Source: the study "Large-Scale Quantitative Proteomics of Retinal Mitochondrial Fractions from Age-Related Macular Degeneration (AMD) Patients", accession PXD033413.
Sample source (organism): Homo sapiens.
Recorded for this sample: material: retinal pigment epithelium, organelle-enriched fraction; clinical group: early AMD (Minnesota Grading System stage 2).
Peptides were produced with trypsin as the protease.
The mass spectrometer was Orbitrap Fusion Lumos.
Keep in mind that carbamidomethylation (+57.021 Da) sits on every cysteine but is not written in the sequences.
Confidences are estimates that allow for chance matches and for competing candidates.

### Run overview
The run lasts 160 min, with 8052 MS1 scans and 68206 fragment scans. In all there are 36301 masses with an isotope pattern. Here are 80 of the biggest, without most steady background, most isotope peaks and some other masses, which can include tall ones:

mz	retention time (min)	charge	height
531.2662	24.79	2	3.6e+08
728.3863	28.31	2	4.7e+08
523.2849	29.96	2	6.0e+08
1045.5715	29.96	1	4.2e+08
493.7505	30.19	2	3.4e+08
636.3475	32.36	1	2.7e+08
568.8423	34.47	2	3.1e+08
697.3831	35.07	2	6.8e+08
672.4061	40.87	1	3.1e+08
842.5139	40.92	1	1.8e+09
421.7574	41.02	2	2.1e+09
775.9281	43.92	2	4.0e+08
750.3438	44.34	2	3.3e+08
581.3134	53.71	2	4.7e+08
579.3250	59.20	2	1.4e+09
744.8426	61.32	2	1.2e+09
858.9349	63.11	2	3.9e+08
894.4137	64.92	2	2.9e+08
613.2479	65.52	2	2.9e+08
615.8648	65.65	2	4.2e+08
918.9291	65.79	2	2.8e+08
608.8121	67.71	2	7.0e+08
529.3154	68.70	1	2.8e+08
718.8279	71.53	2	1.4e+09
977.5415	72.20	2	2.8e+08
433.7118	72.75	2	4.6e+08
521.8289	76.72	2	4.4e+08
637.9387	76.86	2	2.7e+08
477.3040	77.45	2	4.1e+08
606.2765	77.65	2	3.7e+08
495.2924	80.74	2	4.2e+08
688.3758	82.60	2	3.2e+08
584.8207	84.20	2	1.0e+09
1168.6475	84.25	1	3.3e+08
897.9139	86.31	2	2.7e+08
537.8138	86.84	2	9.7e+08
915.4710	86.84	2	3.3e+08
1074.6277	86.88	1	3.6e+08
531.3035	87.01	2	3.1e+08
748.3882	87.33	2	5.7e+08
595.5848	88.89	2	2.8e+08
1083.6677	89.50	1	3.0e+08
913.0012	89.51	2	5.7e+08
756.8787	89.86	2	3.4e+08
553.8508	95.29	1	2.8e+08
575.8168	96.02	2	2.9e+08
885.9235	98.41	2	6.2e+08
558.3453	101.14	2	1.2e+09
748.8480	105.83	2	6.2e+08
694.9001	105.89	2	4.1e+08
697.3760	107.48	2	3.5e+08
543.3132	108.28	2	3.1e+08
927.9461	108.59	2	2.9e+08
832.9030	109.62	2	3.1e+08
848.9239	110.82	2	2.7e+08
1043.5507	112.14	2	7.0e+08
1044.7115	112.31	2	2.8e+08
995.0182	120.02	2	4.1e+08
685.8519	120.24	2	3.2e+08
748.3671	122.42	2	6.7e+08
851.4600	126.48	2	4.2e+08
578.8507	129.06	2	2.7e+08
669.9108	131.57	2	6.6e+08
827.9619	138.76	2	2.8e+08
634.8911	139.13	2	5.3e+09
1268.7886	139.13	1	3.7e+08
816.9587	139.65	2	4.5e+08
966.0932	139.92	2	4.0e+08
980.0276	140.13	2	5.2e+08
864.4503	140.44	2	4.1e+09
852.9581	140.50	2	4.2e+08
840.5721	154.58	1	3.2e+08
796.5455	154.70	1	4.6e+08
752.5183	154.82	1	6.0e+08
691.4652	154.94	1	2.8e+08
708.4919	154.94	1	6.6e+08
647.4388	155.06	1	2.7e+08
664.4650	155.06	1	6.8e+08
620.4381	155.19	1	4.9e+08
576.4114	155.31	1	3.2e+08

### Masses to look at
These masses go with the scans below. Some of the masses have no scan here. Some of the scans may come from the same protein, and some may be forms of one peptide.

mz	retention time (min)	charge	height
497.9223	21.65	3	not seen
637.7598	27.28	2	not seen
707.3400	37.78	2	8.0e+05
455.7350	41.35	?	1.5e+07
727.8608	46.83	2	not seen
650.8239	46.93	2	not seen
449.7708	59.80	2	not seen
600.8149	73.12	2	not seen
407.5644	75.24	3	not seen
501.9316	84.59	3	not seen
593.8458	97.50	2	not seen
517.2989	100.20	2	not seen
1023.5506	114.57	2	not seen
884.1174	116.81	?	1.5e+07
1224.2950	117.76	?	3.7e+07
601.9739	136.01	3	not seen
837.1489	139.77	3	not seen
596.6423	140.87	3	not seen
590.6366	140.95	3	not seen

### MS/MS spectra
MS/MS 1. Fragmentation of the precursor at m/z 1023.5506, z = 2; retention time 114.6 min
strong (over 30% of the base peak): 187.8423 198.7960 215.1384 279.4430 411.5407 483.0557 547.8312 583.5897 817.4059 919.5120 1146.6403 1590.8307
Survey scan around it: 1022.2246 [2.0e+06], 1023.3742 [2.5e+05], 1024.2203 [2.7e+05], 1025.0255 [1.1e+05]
Peptide: TLLQDESLNIFQNLNKR (prob. 0.90)
Source protein: Cone cGMP-specific 3',5'-cyclic phosphodiesterase subunit alpha' (PDE6C, P51160)
Matched peaks: y7 = 919.5120, y9 = 1146.6403, y13 = 1590.8307, b2 = 215.1384

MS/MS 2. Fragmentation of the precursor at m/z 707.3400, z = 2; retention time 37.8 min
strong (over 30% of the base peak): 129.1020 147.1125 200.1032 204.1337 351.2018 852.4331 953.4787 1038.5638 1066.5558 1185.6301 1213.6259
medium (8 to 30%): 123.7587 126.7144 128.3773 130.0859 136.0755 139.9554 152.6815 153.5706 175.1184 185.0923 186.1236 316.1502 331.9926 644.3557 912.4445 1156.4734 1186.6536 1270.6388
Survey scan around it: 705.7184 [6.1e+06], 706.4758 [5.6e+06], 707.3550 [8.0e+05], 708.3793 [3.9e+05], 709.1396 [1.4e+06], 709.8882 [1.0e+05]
Peptide: unknown

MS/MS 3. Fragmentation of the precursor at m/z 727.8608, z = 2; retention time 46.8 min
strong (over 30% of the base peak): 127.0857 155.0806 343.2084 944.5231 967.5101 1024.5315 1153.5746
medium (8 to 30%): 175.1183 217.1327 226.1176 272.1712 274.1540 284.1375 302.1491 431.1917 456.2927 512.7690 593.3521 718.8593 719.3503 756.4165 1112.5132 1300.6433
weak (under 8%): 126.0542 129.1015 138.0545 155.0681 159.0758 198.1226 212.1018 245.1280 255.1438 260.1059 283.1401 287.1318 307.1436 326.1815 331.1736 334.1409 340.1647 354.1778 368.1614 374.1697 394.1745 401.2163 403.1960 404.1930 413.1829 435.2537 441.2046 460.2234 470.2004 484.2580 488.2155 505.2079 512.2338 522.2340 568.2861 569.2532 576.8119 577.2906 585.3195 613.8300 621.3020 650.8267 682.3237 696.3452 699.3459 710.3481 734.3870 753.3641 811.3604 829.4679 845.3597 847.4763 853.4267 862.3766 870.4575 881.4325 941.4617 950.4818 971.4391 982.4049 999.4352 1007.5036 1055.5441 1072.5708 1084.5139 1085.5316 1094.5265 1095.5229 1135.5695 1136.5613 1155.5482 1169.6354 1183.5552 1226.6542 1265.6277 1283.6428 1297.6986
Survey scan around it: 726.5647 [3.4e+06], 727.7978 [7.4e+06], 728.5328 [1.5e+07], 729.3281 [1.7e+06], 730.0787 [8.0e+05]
Peptide: GPFEGPNYHIAPR (prob. 0.99)
Source protein: Medium-wave-sensitive opsin 2 (OPN1MW2, P0DN77) (or a close relative)
Matched peaks: y1 = 175.1183, y2 = 272.1712, y3 = 343.2084, y4 = 456.2927, y5 = 593.3521, y6 = 756.4165, y7 = 870.4575, y8 = 967.5101, y8²⁺ = 484.2580, y9 = 1024.5315, y9²⁺ = 512.7690, y10 = 1153.5746, y10²⁺ = 577.2906, y11 = 1300.6433, y11²⁺ = 650.8267, y12²⁺ = 699.3459, b2 = 155.0806, b3 = 302.1491, b4 = 431.1917, b5 = 488.2155, b8 = 862.3766, b9 = 999.4352, b10 = 1112.5132, b11 = 1183.5552, y2-NH3 = 255.1438, y3-NH3 = 326.1815, y7-NH3 = 853.4267, y8-NH3 = 950.4818, y9-NH3 = 1007.5036, y10-H2O = 1135.5695, y10-H2O²⁺ = 568.2861, b3-H2O = 284.1375, b4-H2O = 413.1829, b5-H2O = 470.2004, b9-NH3 = 982.4049, a2 = 127.0857, a3 = 274.1540, a4 = 403.1960, a9 = 971.4391, a10 = 1084.5139, parent-H2O²⁺ = 718.8593, parent-NH3²⁺ = 719.3503, internal PN = 212.1018, internal PF-CO = 217.1327, internal PF = 245.1280, internal FEG = 334.1409, internal PFE = 374.1697, internal PNYHIA = 696.3452
Likely interfering peptide: ASAGPQPLLVQSCK, 2+, precursor 728.38. Ions: b2 = 159.0758, y2 = 307.1436, y3 = 394.1745, y4 = 522.2340, y5 = 621.3020, y6 = 734.3870, y8 = 944.5231, y10 = 1169.6354, y11 = 1226.6542, y12 = 1297.6986

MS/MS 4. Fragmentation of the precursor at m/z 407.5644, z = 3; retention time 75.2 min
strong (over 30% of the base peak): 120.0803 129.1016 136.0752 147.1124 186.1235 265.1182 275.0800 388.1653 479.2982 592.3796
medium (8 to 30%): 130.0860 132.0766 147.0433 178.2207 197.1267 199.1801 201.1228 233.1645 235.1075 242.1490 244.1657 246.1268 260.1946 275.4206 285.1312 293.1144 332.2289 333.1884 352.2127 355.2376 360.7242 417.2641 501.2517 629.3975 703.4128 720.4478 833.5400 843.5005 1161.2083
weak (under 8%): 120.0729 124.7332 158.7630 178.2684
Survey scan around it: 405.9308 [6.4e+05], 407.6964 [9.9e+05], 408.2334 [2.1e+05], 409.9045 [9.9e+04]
Peptide: NCILQLFGKK (prob. 0.99)
Source protein: Medium-wave-sensitive opsin 2 (OPN1MW2, P0DN77) (or a close relative)
Matched peaks: y1 = 147.1124, y3 = 332.2289, y4 = 479.2982, y5 = 592.3796, y6 = 720.4478, y6²⁺ = 360.7242, y7 = 833.5400, y7²⁺ = 417.2641, b2 = 275.0800, b3 = 388.1653, b4 = 501.2517, y1-H2O = 129.1016, y1-NH3 = 130.0860, y6-NH3 = 703.4128, y6-NH3²⁺ = 352.2127, internal GK = 186.1235, internal LQ = 242.1490, Imm-F = 120.0803

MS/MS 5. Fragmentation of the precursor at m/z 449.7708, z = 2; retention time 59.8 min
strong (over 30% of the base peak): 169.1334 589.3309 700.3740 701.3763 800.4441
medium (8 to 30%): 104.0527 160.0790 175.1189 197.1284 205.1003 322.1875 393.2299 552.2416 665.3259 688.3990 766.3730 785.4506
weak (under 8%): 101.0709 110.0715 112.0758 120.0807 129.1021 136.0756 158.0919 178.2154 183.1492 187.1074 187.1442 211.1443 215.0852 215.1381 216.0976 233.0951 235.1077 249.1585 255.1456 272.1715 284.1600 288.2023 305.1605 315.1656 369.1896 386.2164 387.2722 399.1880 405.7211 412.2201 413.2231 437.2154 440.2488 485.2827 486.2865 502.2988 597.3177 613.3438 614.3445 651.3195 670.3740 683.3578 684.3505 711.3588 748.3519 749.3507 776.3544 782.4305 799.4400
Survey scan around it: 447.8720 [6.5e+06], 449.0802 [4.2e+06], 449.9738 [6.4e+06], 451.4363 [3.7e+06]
Peptide: LPVSDVLR (prob. 0.99)
Source protein: Lysophosphatidylcholine acyltransferase 2 (LPCAT2, Q7L5N7)
Matched peaks: y1 = 175.1189, y2 = 288.2023, y3 = 387.2722, y4 = 502.2988, y5 = 589.3309, y6 = 688.3990, y7 = 785.4506, y7²⁺ = 393.2299, b2 = 211.1443, y1-NH3 = 158.0919, a2 = 183.1492, internal PVS = 284.1600, internal PVSD = 399.1880

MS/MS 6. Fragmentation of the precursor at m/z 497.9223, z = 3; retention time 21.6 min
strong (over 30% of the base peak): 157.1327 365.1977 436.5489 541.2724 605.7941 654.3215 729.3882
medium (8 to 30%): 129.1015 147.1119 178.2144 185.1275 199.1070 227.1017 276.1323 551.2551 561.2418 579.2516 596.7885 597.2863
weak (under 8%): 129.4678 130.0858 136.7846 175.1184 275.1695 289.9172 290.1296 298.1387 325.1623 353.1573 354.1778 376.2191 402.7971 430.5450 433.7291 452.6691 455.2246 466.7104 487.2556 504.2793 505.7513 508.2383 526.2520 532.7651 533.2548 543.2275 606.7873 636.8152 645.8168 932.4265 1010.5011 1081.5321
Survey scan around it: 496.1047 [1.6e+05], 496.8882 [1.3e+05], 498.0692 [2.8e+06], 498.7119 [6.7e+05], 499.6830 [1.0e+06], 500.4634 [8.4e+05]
Peptide: LAPEAGSHPQQTQK (prob. 0.99)
Source protein: Torsin-1A-interacting protein 2 (TOR1AIP2, Q8NFQ8)
Matched peaks: y1 = 147.1119, y2 = 275.1695, y3 = 376.2191, y4 = 504.2793, y6 = 729.3882, y6²⁺ = 365.1977, y7²⁺ = 433.7291, y9 = 1010.5011, y9²⁺ = 505.7513, y10 = 1081.5321, y10²⁺ = 541.2724, y11²⁺ = 605.7941, y12²⁺ = 654.3215, y12³⁺ = 436.5489, b2 = 185.1275, y1-H2O = 129.1015, y1-NH3 = 130.0858, y4-NH3 = 487.2556, y10-NH3²⁺ = 532.7651, y11-H2O²⁺ = 596.7885, y11-NH3²⁺ = 597.2863, y12-NH3²⁺ = 645.8168, a2 = 157.1327, internal PE-CO = 199.1070, internal PE = 227.1017, internal APE = 298.1387, internal AGSH = 353.1573, internal PQQ = 354.1778, internal PQQT = 455.2246, internal PEAGSH = 579.2516

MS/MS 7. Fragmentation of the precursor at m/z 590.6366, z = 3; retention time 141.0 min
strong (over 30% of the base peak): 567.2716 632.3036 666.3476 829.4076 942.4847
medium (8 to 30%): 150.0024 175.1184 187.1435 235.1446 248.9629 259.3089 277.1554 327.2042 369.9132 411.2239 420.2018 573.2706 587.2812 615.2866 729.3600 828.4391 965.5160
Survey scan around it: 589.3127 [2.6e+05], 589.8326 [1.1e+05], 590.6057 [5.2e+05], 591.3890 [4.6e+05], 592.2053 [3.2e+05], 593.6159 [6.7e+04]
Peptide: S[Dehydrated]ATIYNPVIYVFMNR (prob. 0.45) / SAT[Dehydrated]IYNPVIYVFMNR (prob. 0.40)
These differ only in where the modification sits.
Source protein: Medium-wave-sensitive opsin 2 (OPN1MW2, P0DN77) (or a close relative)
Matched peaks, taking the likeliest candidate: y1 = 175.1184, y3 = 420.2018, y4 = 567.2716, y5 = 666.3476, y6 = 829.4076, y7 = 942.4847, b6 = 632.3036, b7 = 729.3600, b8 = 828.4391, b6-NH3 = 615.2866, internal IY = 277.1554

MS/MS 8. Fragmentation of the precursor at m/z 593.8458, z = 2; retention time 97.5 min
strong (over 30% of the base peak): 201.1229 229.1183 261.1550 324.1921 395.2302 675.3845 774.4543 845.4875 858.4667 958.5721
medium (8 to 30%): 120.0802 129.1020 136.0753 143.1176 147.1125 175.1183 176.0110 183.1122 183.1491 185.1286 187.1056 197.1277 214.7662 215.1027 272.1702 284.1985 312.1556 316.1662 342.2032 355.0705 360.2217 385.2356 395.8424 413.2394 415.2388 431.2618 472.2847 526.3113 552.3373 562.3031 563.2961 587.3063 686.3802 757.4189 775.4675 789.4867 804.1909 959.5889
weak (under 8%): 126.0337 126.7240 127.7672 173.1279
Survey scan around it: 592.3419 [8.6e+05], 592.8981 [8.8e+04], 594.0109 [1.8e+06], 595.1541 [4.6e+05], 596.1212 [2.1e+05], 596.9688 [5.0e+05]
Peptide: EVLAVIMAVNK (prob. 0.99)
Source protein: Cone cGMP-specific 3',5'-cyclic phosphodiesterase subunit alpha' (PDE6C, P51160)
Matched peaks: y1 = 147.1125, y2 = 261.1550, y3 = 360.2217, y4 = 431.2618, y5 = 562.3031, y6 = 675.3845, y7 = 774.4543, y8 = 845.4875, y9 = 958.5721, b2 = 229.1183, b3 = 342.2032, b4 = 413.2394, y1-H2O = 129.1020, y7-NH3 = 757.4189, b3-H2O = 324.1921, b4-H2O = 395.2302, a2 = 201.1229, internal LA = 185.1286, internal VLA = 284.1985, internal IMA = 316.1662, internal AVIM = 415.2388

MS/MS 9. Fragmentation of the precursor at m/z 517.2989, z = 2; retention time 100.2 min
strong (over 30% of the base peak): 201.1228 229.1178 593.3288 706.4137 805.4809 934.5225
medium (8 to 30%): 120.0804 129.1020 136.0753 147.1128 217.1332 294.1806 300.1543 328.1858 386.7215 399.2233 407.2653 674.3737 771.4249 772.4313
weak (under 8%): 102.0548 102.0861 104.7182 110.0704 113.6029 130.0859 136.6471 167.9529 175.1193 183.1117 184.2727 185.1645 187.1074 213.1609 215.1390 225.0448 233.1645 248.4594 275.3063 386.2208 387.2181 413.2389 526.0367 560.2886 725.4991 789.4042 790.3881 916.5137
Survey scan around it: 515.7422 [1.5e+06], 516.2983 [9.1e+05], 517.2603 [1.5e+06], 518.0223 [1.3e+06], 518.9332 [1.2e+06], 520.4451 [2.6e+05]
Peptide: VEVLGEIFK (prob. 0.99)
Source protein: Cone cGMP-specific 3',5'-cyclic phosphodiesterase subunit alpha' (PDE6C, P51160)
Matched peaks: y1 = 147.1128, y2 = 294.1806, y3 = 407.2653, y5 = 593.3288, y6 = 706.4137, y7 = 805.4809, y8 = 934.5225, b2 = 229.1178, b3 = 328.1858, y1-H2O = 129.1020, y1-NH3 = 130.0859, y8-H2O = 916.5137, a2 = 201.1228, internal VL-CO = 185.1645, internal VL = 213.1609, internal LGE = 300.1543, internal EVLG = 399.2233, internal LGEI = 413.2389, Imm-E = 102.0548, Imm-F = 120.0804

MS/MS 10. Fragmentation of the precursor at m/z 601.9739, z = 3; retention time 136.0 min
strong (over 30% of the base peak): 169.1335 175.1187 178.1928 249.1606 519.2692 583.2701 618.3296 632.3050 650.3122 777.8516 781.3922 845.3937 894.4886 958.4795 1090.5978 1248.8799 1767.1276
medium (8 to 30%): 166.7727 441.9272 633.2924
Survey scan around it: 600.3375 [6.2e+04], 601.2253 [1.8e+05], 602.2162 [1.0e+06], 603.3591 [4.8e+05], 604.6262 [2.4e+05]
Peptide: SATIYNPVIYVFM[Oxidation]NR (prob. 0.90)
Source protein: Medium-wave-sensitive opsin 2 (OPN1MW2, P0DN77) (or a close relative)
Matched peaks: y1 = 175.1187, y4 = 583.2701, y6 = 845.3937, y7 = 958.4795, b6 = 650.3122, y4-CH4SO = 519.2692, y6-CH4SO = 781.3922, y9-CH4SO = 1090.5978, b6-H2O = 632.3050, b6-NH3 = 633.2924

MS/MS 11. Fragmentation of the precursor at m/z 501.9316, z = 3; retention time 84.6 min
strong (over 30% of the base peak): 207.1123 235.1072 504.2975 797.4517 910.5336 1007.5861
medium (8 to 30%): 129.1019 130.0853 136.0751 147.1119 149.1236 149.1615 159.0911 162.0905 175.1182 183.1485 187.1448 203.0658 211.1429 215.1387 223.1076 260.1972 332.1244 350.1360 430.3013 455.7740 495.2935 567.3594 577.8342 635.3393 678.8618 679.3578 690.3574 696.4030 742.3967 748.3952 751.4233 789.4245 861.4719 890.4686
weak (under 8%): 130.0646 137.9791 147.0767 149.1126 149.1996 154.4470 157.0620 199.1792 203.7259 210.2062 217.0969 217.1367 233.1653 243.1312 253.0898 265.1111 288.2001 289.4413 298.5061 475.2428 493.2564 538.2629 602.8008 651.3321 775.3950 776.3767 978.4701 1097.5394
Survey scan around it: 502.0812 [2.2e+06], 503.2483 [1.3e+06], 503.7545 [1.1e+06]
Peptide: FSDFPLTEHGLIK (prob. 0.99)
Source protein: Cone cGMP-specific 3',5'-cyclic phosphodiesterase subunit alpha' (PDE6C, P51160)
Matched peaks: y1 = 147.1119, y2 = 260.1972, y3²⁺ = 187.1448, y4 = 430.3013, y5 = 567.3594, y6 = 696.4030, y7 = 797.4517, y8 = 910.5336, y8²⁺ = 455.7740, y9 = 1007.5861, y9²⁺ = 504.2975, y10²⁺ = 577.8342, y11²⁺ = 635.3393, y12²⁺ = 678.8618, b2 = 235.1072, b3 = 350.1360, y1-H2O = 129.1019, y1-NH3 = 130.0853, y9-H2O²⁺ = 495.2935, b2-H2O = 217.0969, b3-H2O = 332.1244, a2 = 207.1123, internal PL-CO = 183.1485, internal SD = 203.0658, internal PL = 211.1429, internal LT = 215.1387, y12²⁺+i = 679.3578

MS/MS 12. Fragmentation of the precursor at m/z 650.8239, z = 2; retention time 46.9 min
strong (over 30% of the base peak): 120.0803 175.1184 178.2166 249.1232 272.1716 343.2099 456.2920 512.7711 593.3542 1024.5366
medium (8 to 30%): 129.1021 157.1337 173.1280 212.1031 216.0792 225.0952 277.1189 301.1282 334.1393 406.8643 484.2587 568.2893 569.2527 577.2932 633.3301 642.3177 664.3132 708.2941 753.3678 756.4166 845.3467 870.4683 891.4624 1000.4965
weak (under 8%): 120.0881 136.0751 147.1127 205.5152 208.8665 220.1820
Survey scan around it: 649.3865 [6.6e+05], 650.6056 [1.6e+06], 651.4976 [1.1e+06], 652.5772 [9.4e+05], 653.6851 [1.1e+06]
Against scan 3, this peptide measures about 154.07 Da lighter. The peaks in common include that scan's y4, y5, y6, y7, y8²⁺, y9, y9²⁺ and y10²⁺. Shifted by that mass: that scan's b4 to 277.1189 (b2 here), b5 to 334.1393 (b3 here), b8 to 708.2941 (b6 here), b9 to 845.3467 (b7 here).
Peptide: FEGPNYHIAPR (prob. 0.99)
Source protein: Medium-wave-sensitive opsin 2 (OPN1MW2, P0DN77) (or a close relative)
Matched peaks: y1 = 175.1184, y2 = 272.1716, y3 = 343.2099, y4 = 456.2920, y5 = 593.3542, y6 = 756.4166, y7 = 870.4683, y8²⁺ = 484.2587, y9 = 1024.5366, y9²⁺ = 512.7711, y10²⁺ = 577.2932, b2 = 277.1189, b3 = 334.1393, b6 = 708.2941, b7 = 845.3467, y10-H2O²⁺ = 568.2893, a2 = 249.1232, parent-NH3²⁺ = 642.3177, internal PN = 212.1031, internal YH = 301.1282, Imm-F = 120.0803, Imm-Y = 136.0751

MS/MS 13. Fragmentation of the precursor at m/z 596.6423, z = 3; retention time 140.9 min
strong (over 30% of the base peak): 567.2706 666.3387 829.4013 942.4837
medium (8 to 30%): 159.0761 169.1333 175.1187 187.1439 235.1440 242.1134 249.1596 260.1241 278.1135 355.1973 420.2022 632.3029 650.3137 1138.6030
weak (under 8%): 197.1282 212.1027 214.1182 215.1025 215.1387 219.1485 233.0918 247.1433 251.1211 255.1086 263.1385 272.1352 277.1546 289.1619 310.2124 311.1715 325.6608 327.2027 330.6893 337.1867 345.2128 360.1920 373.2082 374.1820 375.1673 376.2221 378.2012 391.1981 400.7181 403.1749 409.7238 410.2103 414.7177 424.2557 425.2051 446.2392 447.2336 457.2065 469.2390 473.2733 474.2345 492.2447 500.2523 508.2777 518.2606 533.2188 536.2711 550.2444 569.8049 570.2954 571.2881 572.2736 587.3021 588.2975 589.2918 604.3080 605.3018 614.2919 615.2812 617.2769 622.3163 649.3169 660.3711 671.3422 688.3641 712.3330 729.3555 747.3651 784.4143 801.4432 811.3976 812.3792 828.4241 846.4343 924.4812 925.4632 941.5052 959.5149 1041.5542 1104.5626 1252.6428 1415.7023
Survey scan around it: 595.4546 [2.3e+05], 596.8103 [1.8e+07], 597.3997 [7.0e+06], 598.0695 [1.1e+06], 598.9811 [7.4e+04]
Against scan 10, the neutral mass is about 15.99 Da lighter. The peaks in common include that scan's b6 and y1. Moved by the same mass: scan 10's y4 to 567.2706, y6 to 829.4013, y7 to 942.4837.
Peptide: SATIYNPVIYVFMNR (prob. 0.99)
Source protein: Medium-wave-sensitive opsin 2 (OPN1MW2, P0DN77) (or a close relative)
Matched peaks: y1 = 175.1187, y2 = 289.1619, y3 = 420.2022, y4 = 567.2706, y5 = 666.3387, y6 = 829.4013, y7 = 942.4837, y8 = 1041.5542, y9 = 1138.6030, y9²⁺ = 569.8049, y10 = 1252.6428, y11 = 1415.7023, b2 = 159.0761, b3 = 260.1241, b4 = 373.2082, b5 = 536.2711, b6 = 650.3137, b7 = 747.3651, b8 = 846.4343, b9 = 959.5149, y2-NH3 = 272.1352, y3-NH3 = 403.1749, y4-NH3 = 550.2444, y5-NH3 = 649.3169, y6-NH3 = 812.3792, y7-NH3 = 925.4632, b3-H2O = 242.1134, b4-H2O = 355.1973, b5-H2O = 518.2606, b6-H2O = 632.3029, b7-H2O = 729.3555, b8-H2O = 828.4241, b9-H2O = 941.5052, b10-H2O = 1104.5626, a4 = 345.2128, a5 = 508.2777, a6 = 622.3163, internal PV-CO = 169.1333, internal TI-CO = 187.1439, internal PV = 197.1282, internal NP = 212.1027, internal TI = 215.1387, internal VF-CO = 219.1485, internal YV-CO = 235.1440, internal VF = 247.1433, internal IY-CO = 249.1596, internal YV = 263.1385, internal IY = 277.1546, internal YN = 278.1135, internal PVI = 310.2124, internal NPV = 311.1715, internal TIY-H2O = 360.1920, internal YNP = 375.1673, internal VIY = 376.2221, internal TIY = 378.2012, internal IYN = 391.1981, internal NPVI = 424.2557, internal PVIY = 473.2733, internal YNPV = 474.2345, internal TIYN = 492.2447

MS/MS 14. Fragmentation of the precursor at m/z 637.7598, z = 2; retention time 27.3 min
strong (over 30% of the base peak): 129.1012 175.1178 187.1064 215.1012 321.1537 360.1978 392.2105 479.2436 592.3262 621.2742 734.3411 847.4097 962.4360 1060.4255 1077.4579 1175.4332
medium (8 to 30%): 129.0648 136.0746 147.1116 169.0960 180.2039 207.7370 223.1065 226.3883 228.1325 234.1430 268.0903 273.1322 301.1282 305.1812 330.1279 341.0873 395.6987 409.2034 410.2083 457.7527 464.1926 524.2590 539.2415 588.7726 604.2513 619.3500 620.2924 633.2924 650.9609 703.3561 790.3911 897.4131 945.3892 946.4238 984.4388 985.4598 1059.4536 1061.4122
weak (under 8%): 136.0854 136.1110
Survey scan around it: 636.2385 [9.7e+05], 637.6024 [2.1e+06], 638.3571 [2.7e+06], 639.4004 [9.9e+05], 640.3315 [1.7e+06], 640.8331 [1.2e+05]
Peptide: VDDGS[Phospho]ELSSASK (prob. 0.98)
Source protein: Medium-wave-sensitive opsin 2 (OPN1MW2, P0DN77) (or a close relative)
Matched peaks: y1 = 147.1116, y2 = 234.1430, y3 = 305.1812, y4 = 392.2105, y5 = 479.2436, y6 = 592.3262, y9 = 945.3892, y11 = 1175.4332, b2 = 215.1012, b3 = 330.1279, y1-H2O = 129.1012, y7-H2O = 703.3561, y8-H3PO4 = 790.3911, y8-H3PO4²⁺ = 395.6987, y9-H3PO4 = 847.4097, y9-H2O²⁺ = 464.1926, y10-H3PO4 = 962.4360, y11-H3PO4 = 1077.4579, y11-H3PO4²⁺ = 539.2415, a2 = 187.1064, parent-H3PO4²⁺ = 588.7726

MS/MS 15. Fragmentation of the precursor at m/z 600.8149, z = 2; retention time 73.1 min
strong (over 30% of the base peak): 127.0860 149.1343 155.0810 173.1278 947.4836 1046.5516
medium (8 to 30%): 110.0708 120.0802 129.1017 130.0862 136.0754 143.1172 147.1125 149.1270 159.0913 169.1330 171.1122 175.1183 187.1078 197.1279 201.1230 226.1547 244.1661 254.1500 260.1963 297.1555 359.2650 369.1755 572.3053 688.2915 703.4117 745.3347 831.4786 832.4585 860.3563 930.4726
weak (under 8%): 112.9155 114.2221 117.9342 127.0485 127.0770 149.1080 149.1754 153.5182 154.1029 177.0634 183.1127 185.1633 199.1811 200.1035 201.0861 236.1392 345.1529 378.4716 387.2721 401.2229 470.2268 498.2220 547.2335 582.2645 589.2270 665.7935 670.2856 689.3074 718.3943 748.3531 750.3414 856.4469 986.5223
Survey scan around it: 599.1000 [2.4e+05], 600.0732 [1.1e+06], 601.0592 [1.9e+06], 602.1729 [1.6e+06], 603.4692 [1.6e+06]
Peptide: GPVDETGWVIK (prob. 0.99)
Source protein: Cone cGMP-specific 3',5'-cyclic phosphodiesterase subunit alpha' (PDE6C, P51160)
Matched peaks: y1 = 147.1125, y2 = 260.1963, y3 = 359.2650, y6 = 703.4117, y7 = 832.4585, y8 = 947.4836, y9 = 1046.5516, y10²⁺ = 572.3053, b2 = 155.0810, b3 = 254.1500, b4 = 369.1755, b5 = 498.2220, y1-H2O = 129.1017, y1-NH3 = 130.0862, b3-H2O = 236.1392, a2 = 127.0860, a3 = 226.1547, a5 = 470.2268, internal PV-CO = 169.1330, internal PV = 197.1279, internal TGW = 345.1529, Imm-W = 159.0913

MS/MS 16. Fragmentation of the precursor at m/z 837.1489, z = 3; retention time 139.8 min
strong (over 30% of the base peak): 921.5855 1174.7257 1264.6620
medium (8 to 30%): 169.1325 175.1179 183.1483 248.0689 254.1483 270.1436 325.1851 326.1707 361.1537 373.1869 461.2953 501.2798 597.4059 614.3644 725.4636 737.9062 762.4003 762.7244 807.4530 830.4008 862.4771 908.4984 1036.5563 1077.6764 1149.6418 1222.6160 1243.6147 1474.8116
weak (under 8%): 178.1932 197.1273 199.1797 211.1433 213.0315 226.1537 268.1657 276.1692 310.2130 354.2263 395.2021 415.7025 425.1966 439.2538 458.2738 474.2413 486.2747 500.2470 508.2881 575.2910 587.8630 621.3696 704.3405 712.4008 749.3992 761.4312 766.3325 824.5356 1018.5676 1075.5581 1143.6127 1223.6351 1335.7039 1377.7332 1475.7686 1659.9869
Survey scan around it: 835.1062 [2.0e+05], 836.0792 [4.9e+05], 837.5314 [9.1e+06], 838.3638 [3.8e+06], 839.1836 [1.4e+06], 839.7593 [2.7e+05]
Peptide: SCLITFKPGAFIPGVPVQPVLLR (prob. 0.99)
Source protein: Lysophosphatidylcholine acyltransferase 2 (LPCAT2, Q7L5N7)
Matched peaks: y1 = 175.1179, y5 = 597.4059, y6 = 725.4636, y7 = 824.5356, y8 = 921.5855, y8²⁺ = 461.2953, y10 = 1077.6764, y11 = 1174.7257, y11²⁺ = 587.8630, y16 = 1659.9869, b2 = 248.0689, b3 = 361.1537, b4 = 474.2413, b5 = 575.2910, b10 = 1075.5581, b11 = 1222.6160, b12 = 1335.7039, b6-H2O = 704.3405, internal PGV = 254.1483, internal IPG = 268.1657, internal PVL = 310.2130, internal PVQ = 325.1851, internal PGAF = 373.1869
Likely interfering peptide: AEPIDIQTWILGYR, 2+, precursor 837.94. Ions: y3 = 395.2021, y4 = 508.2881, y5 = 621.3696, y6 = 807.4530, y7 = 908.4984, y8 = 1036.5563, y9 = 1149.6418, y10 = 1264.6620

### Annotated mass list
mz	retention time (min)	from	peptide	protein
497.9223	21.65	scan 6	LAPEAGSHPQQTQK	TOR1AIP2
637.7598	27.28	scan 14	VDDGS[Phospho]ELSSASK	OPN1MW2 (or a close relative)
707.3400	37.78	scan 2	unknown	-
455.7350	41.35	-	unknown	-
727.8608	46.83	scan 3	GPFEGPNYHIAPR	OPN1MW2 (or a close relative)
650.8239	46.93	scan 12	FEGPNYHIAPR	OPN1MW2 (or a close relative)
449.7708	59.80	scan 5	LPVSDVLR	LPCAT2
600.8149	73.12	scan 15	GPVDETGWVIK	PDE6C
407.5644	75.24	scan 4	NCILQLFGKK	OPN1MW2 (or a close relative)
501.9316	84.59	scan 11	FSDFPLTEHGLIK	PDE6C
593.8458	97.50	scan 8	EVLAVIMAVNK	PDE6C
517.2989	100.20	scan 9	VEVLGEIFK	PDE6C
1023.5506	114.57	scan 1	TLLQDESLNIFQNLNKR	PDE6C
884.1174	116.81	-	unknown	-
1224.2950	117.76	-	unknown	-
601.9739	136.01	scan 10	SATIYNPVIYVFM[Oxidation]NR	OPN1MW2 (or a close relative)
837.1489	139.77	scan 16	SCLITFKPGAFIPGVPVQPVLLR	LPCAT2
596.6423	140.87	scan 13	SATIYNPVIYVFMNR	OPN1MW2 (or a close relative)
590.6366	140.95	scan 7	S[Dehydrated]ATIYNPVIYVFMNR (site uncertain)	OPN1MW2 (or a close relative)

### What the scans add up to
- Scans 1, 8, 9, 11 and 15: 5 peptides of Cone cGMP-specific 3',5'-cyclic phosphodiesterase subunit alpha' (PDE6C, P51160). These scans cover residues 30-38, 189-199, 375-385, 511-523 and 640-656 of its 858 residues.
- Scans 3, 4, 7, 10, 12, 13 and 14: 5 peptides of Medium-wave-sensitive opsin 2 (OPN1MW2, P0DN77). These scans cover residues 38-50, 313-327 and 331-352 of its 364 residues. Each could also come from a close relative.
- Scans 5 and 16: 2 peptides of Lysophosphatidylcholine acyltransferase 2 (LPCAT2, Q7L5N7). These scans cover residues 227-249 and 390-397 of its 544 residues.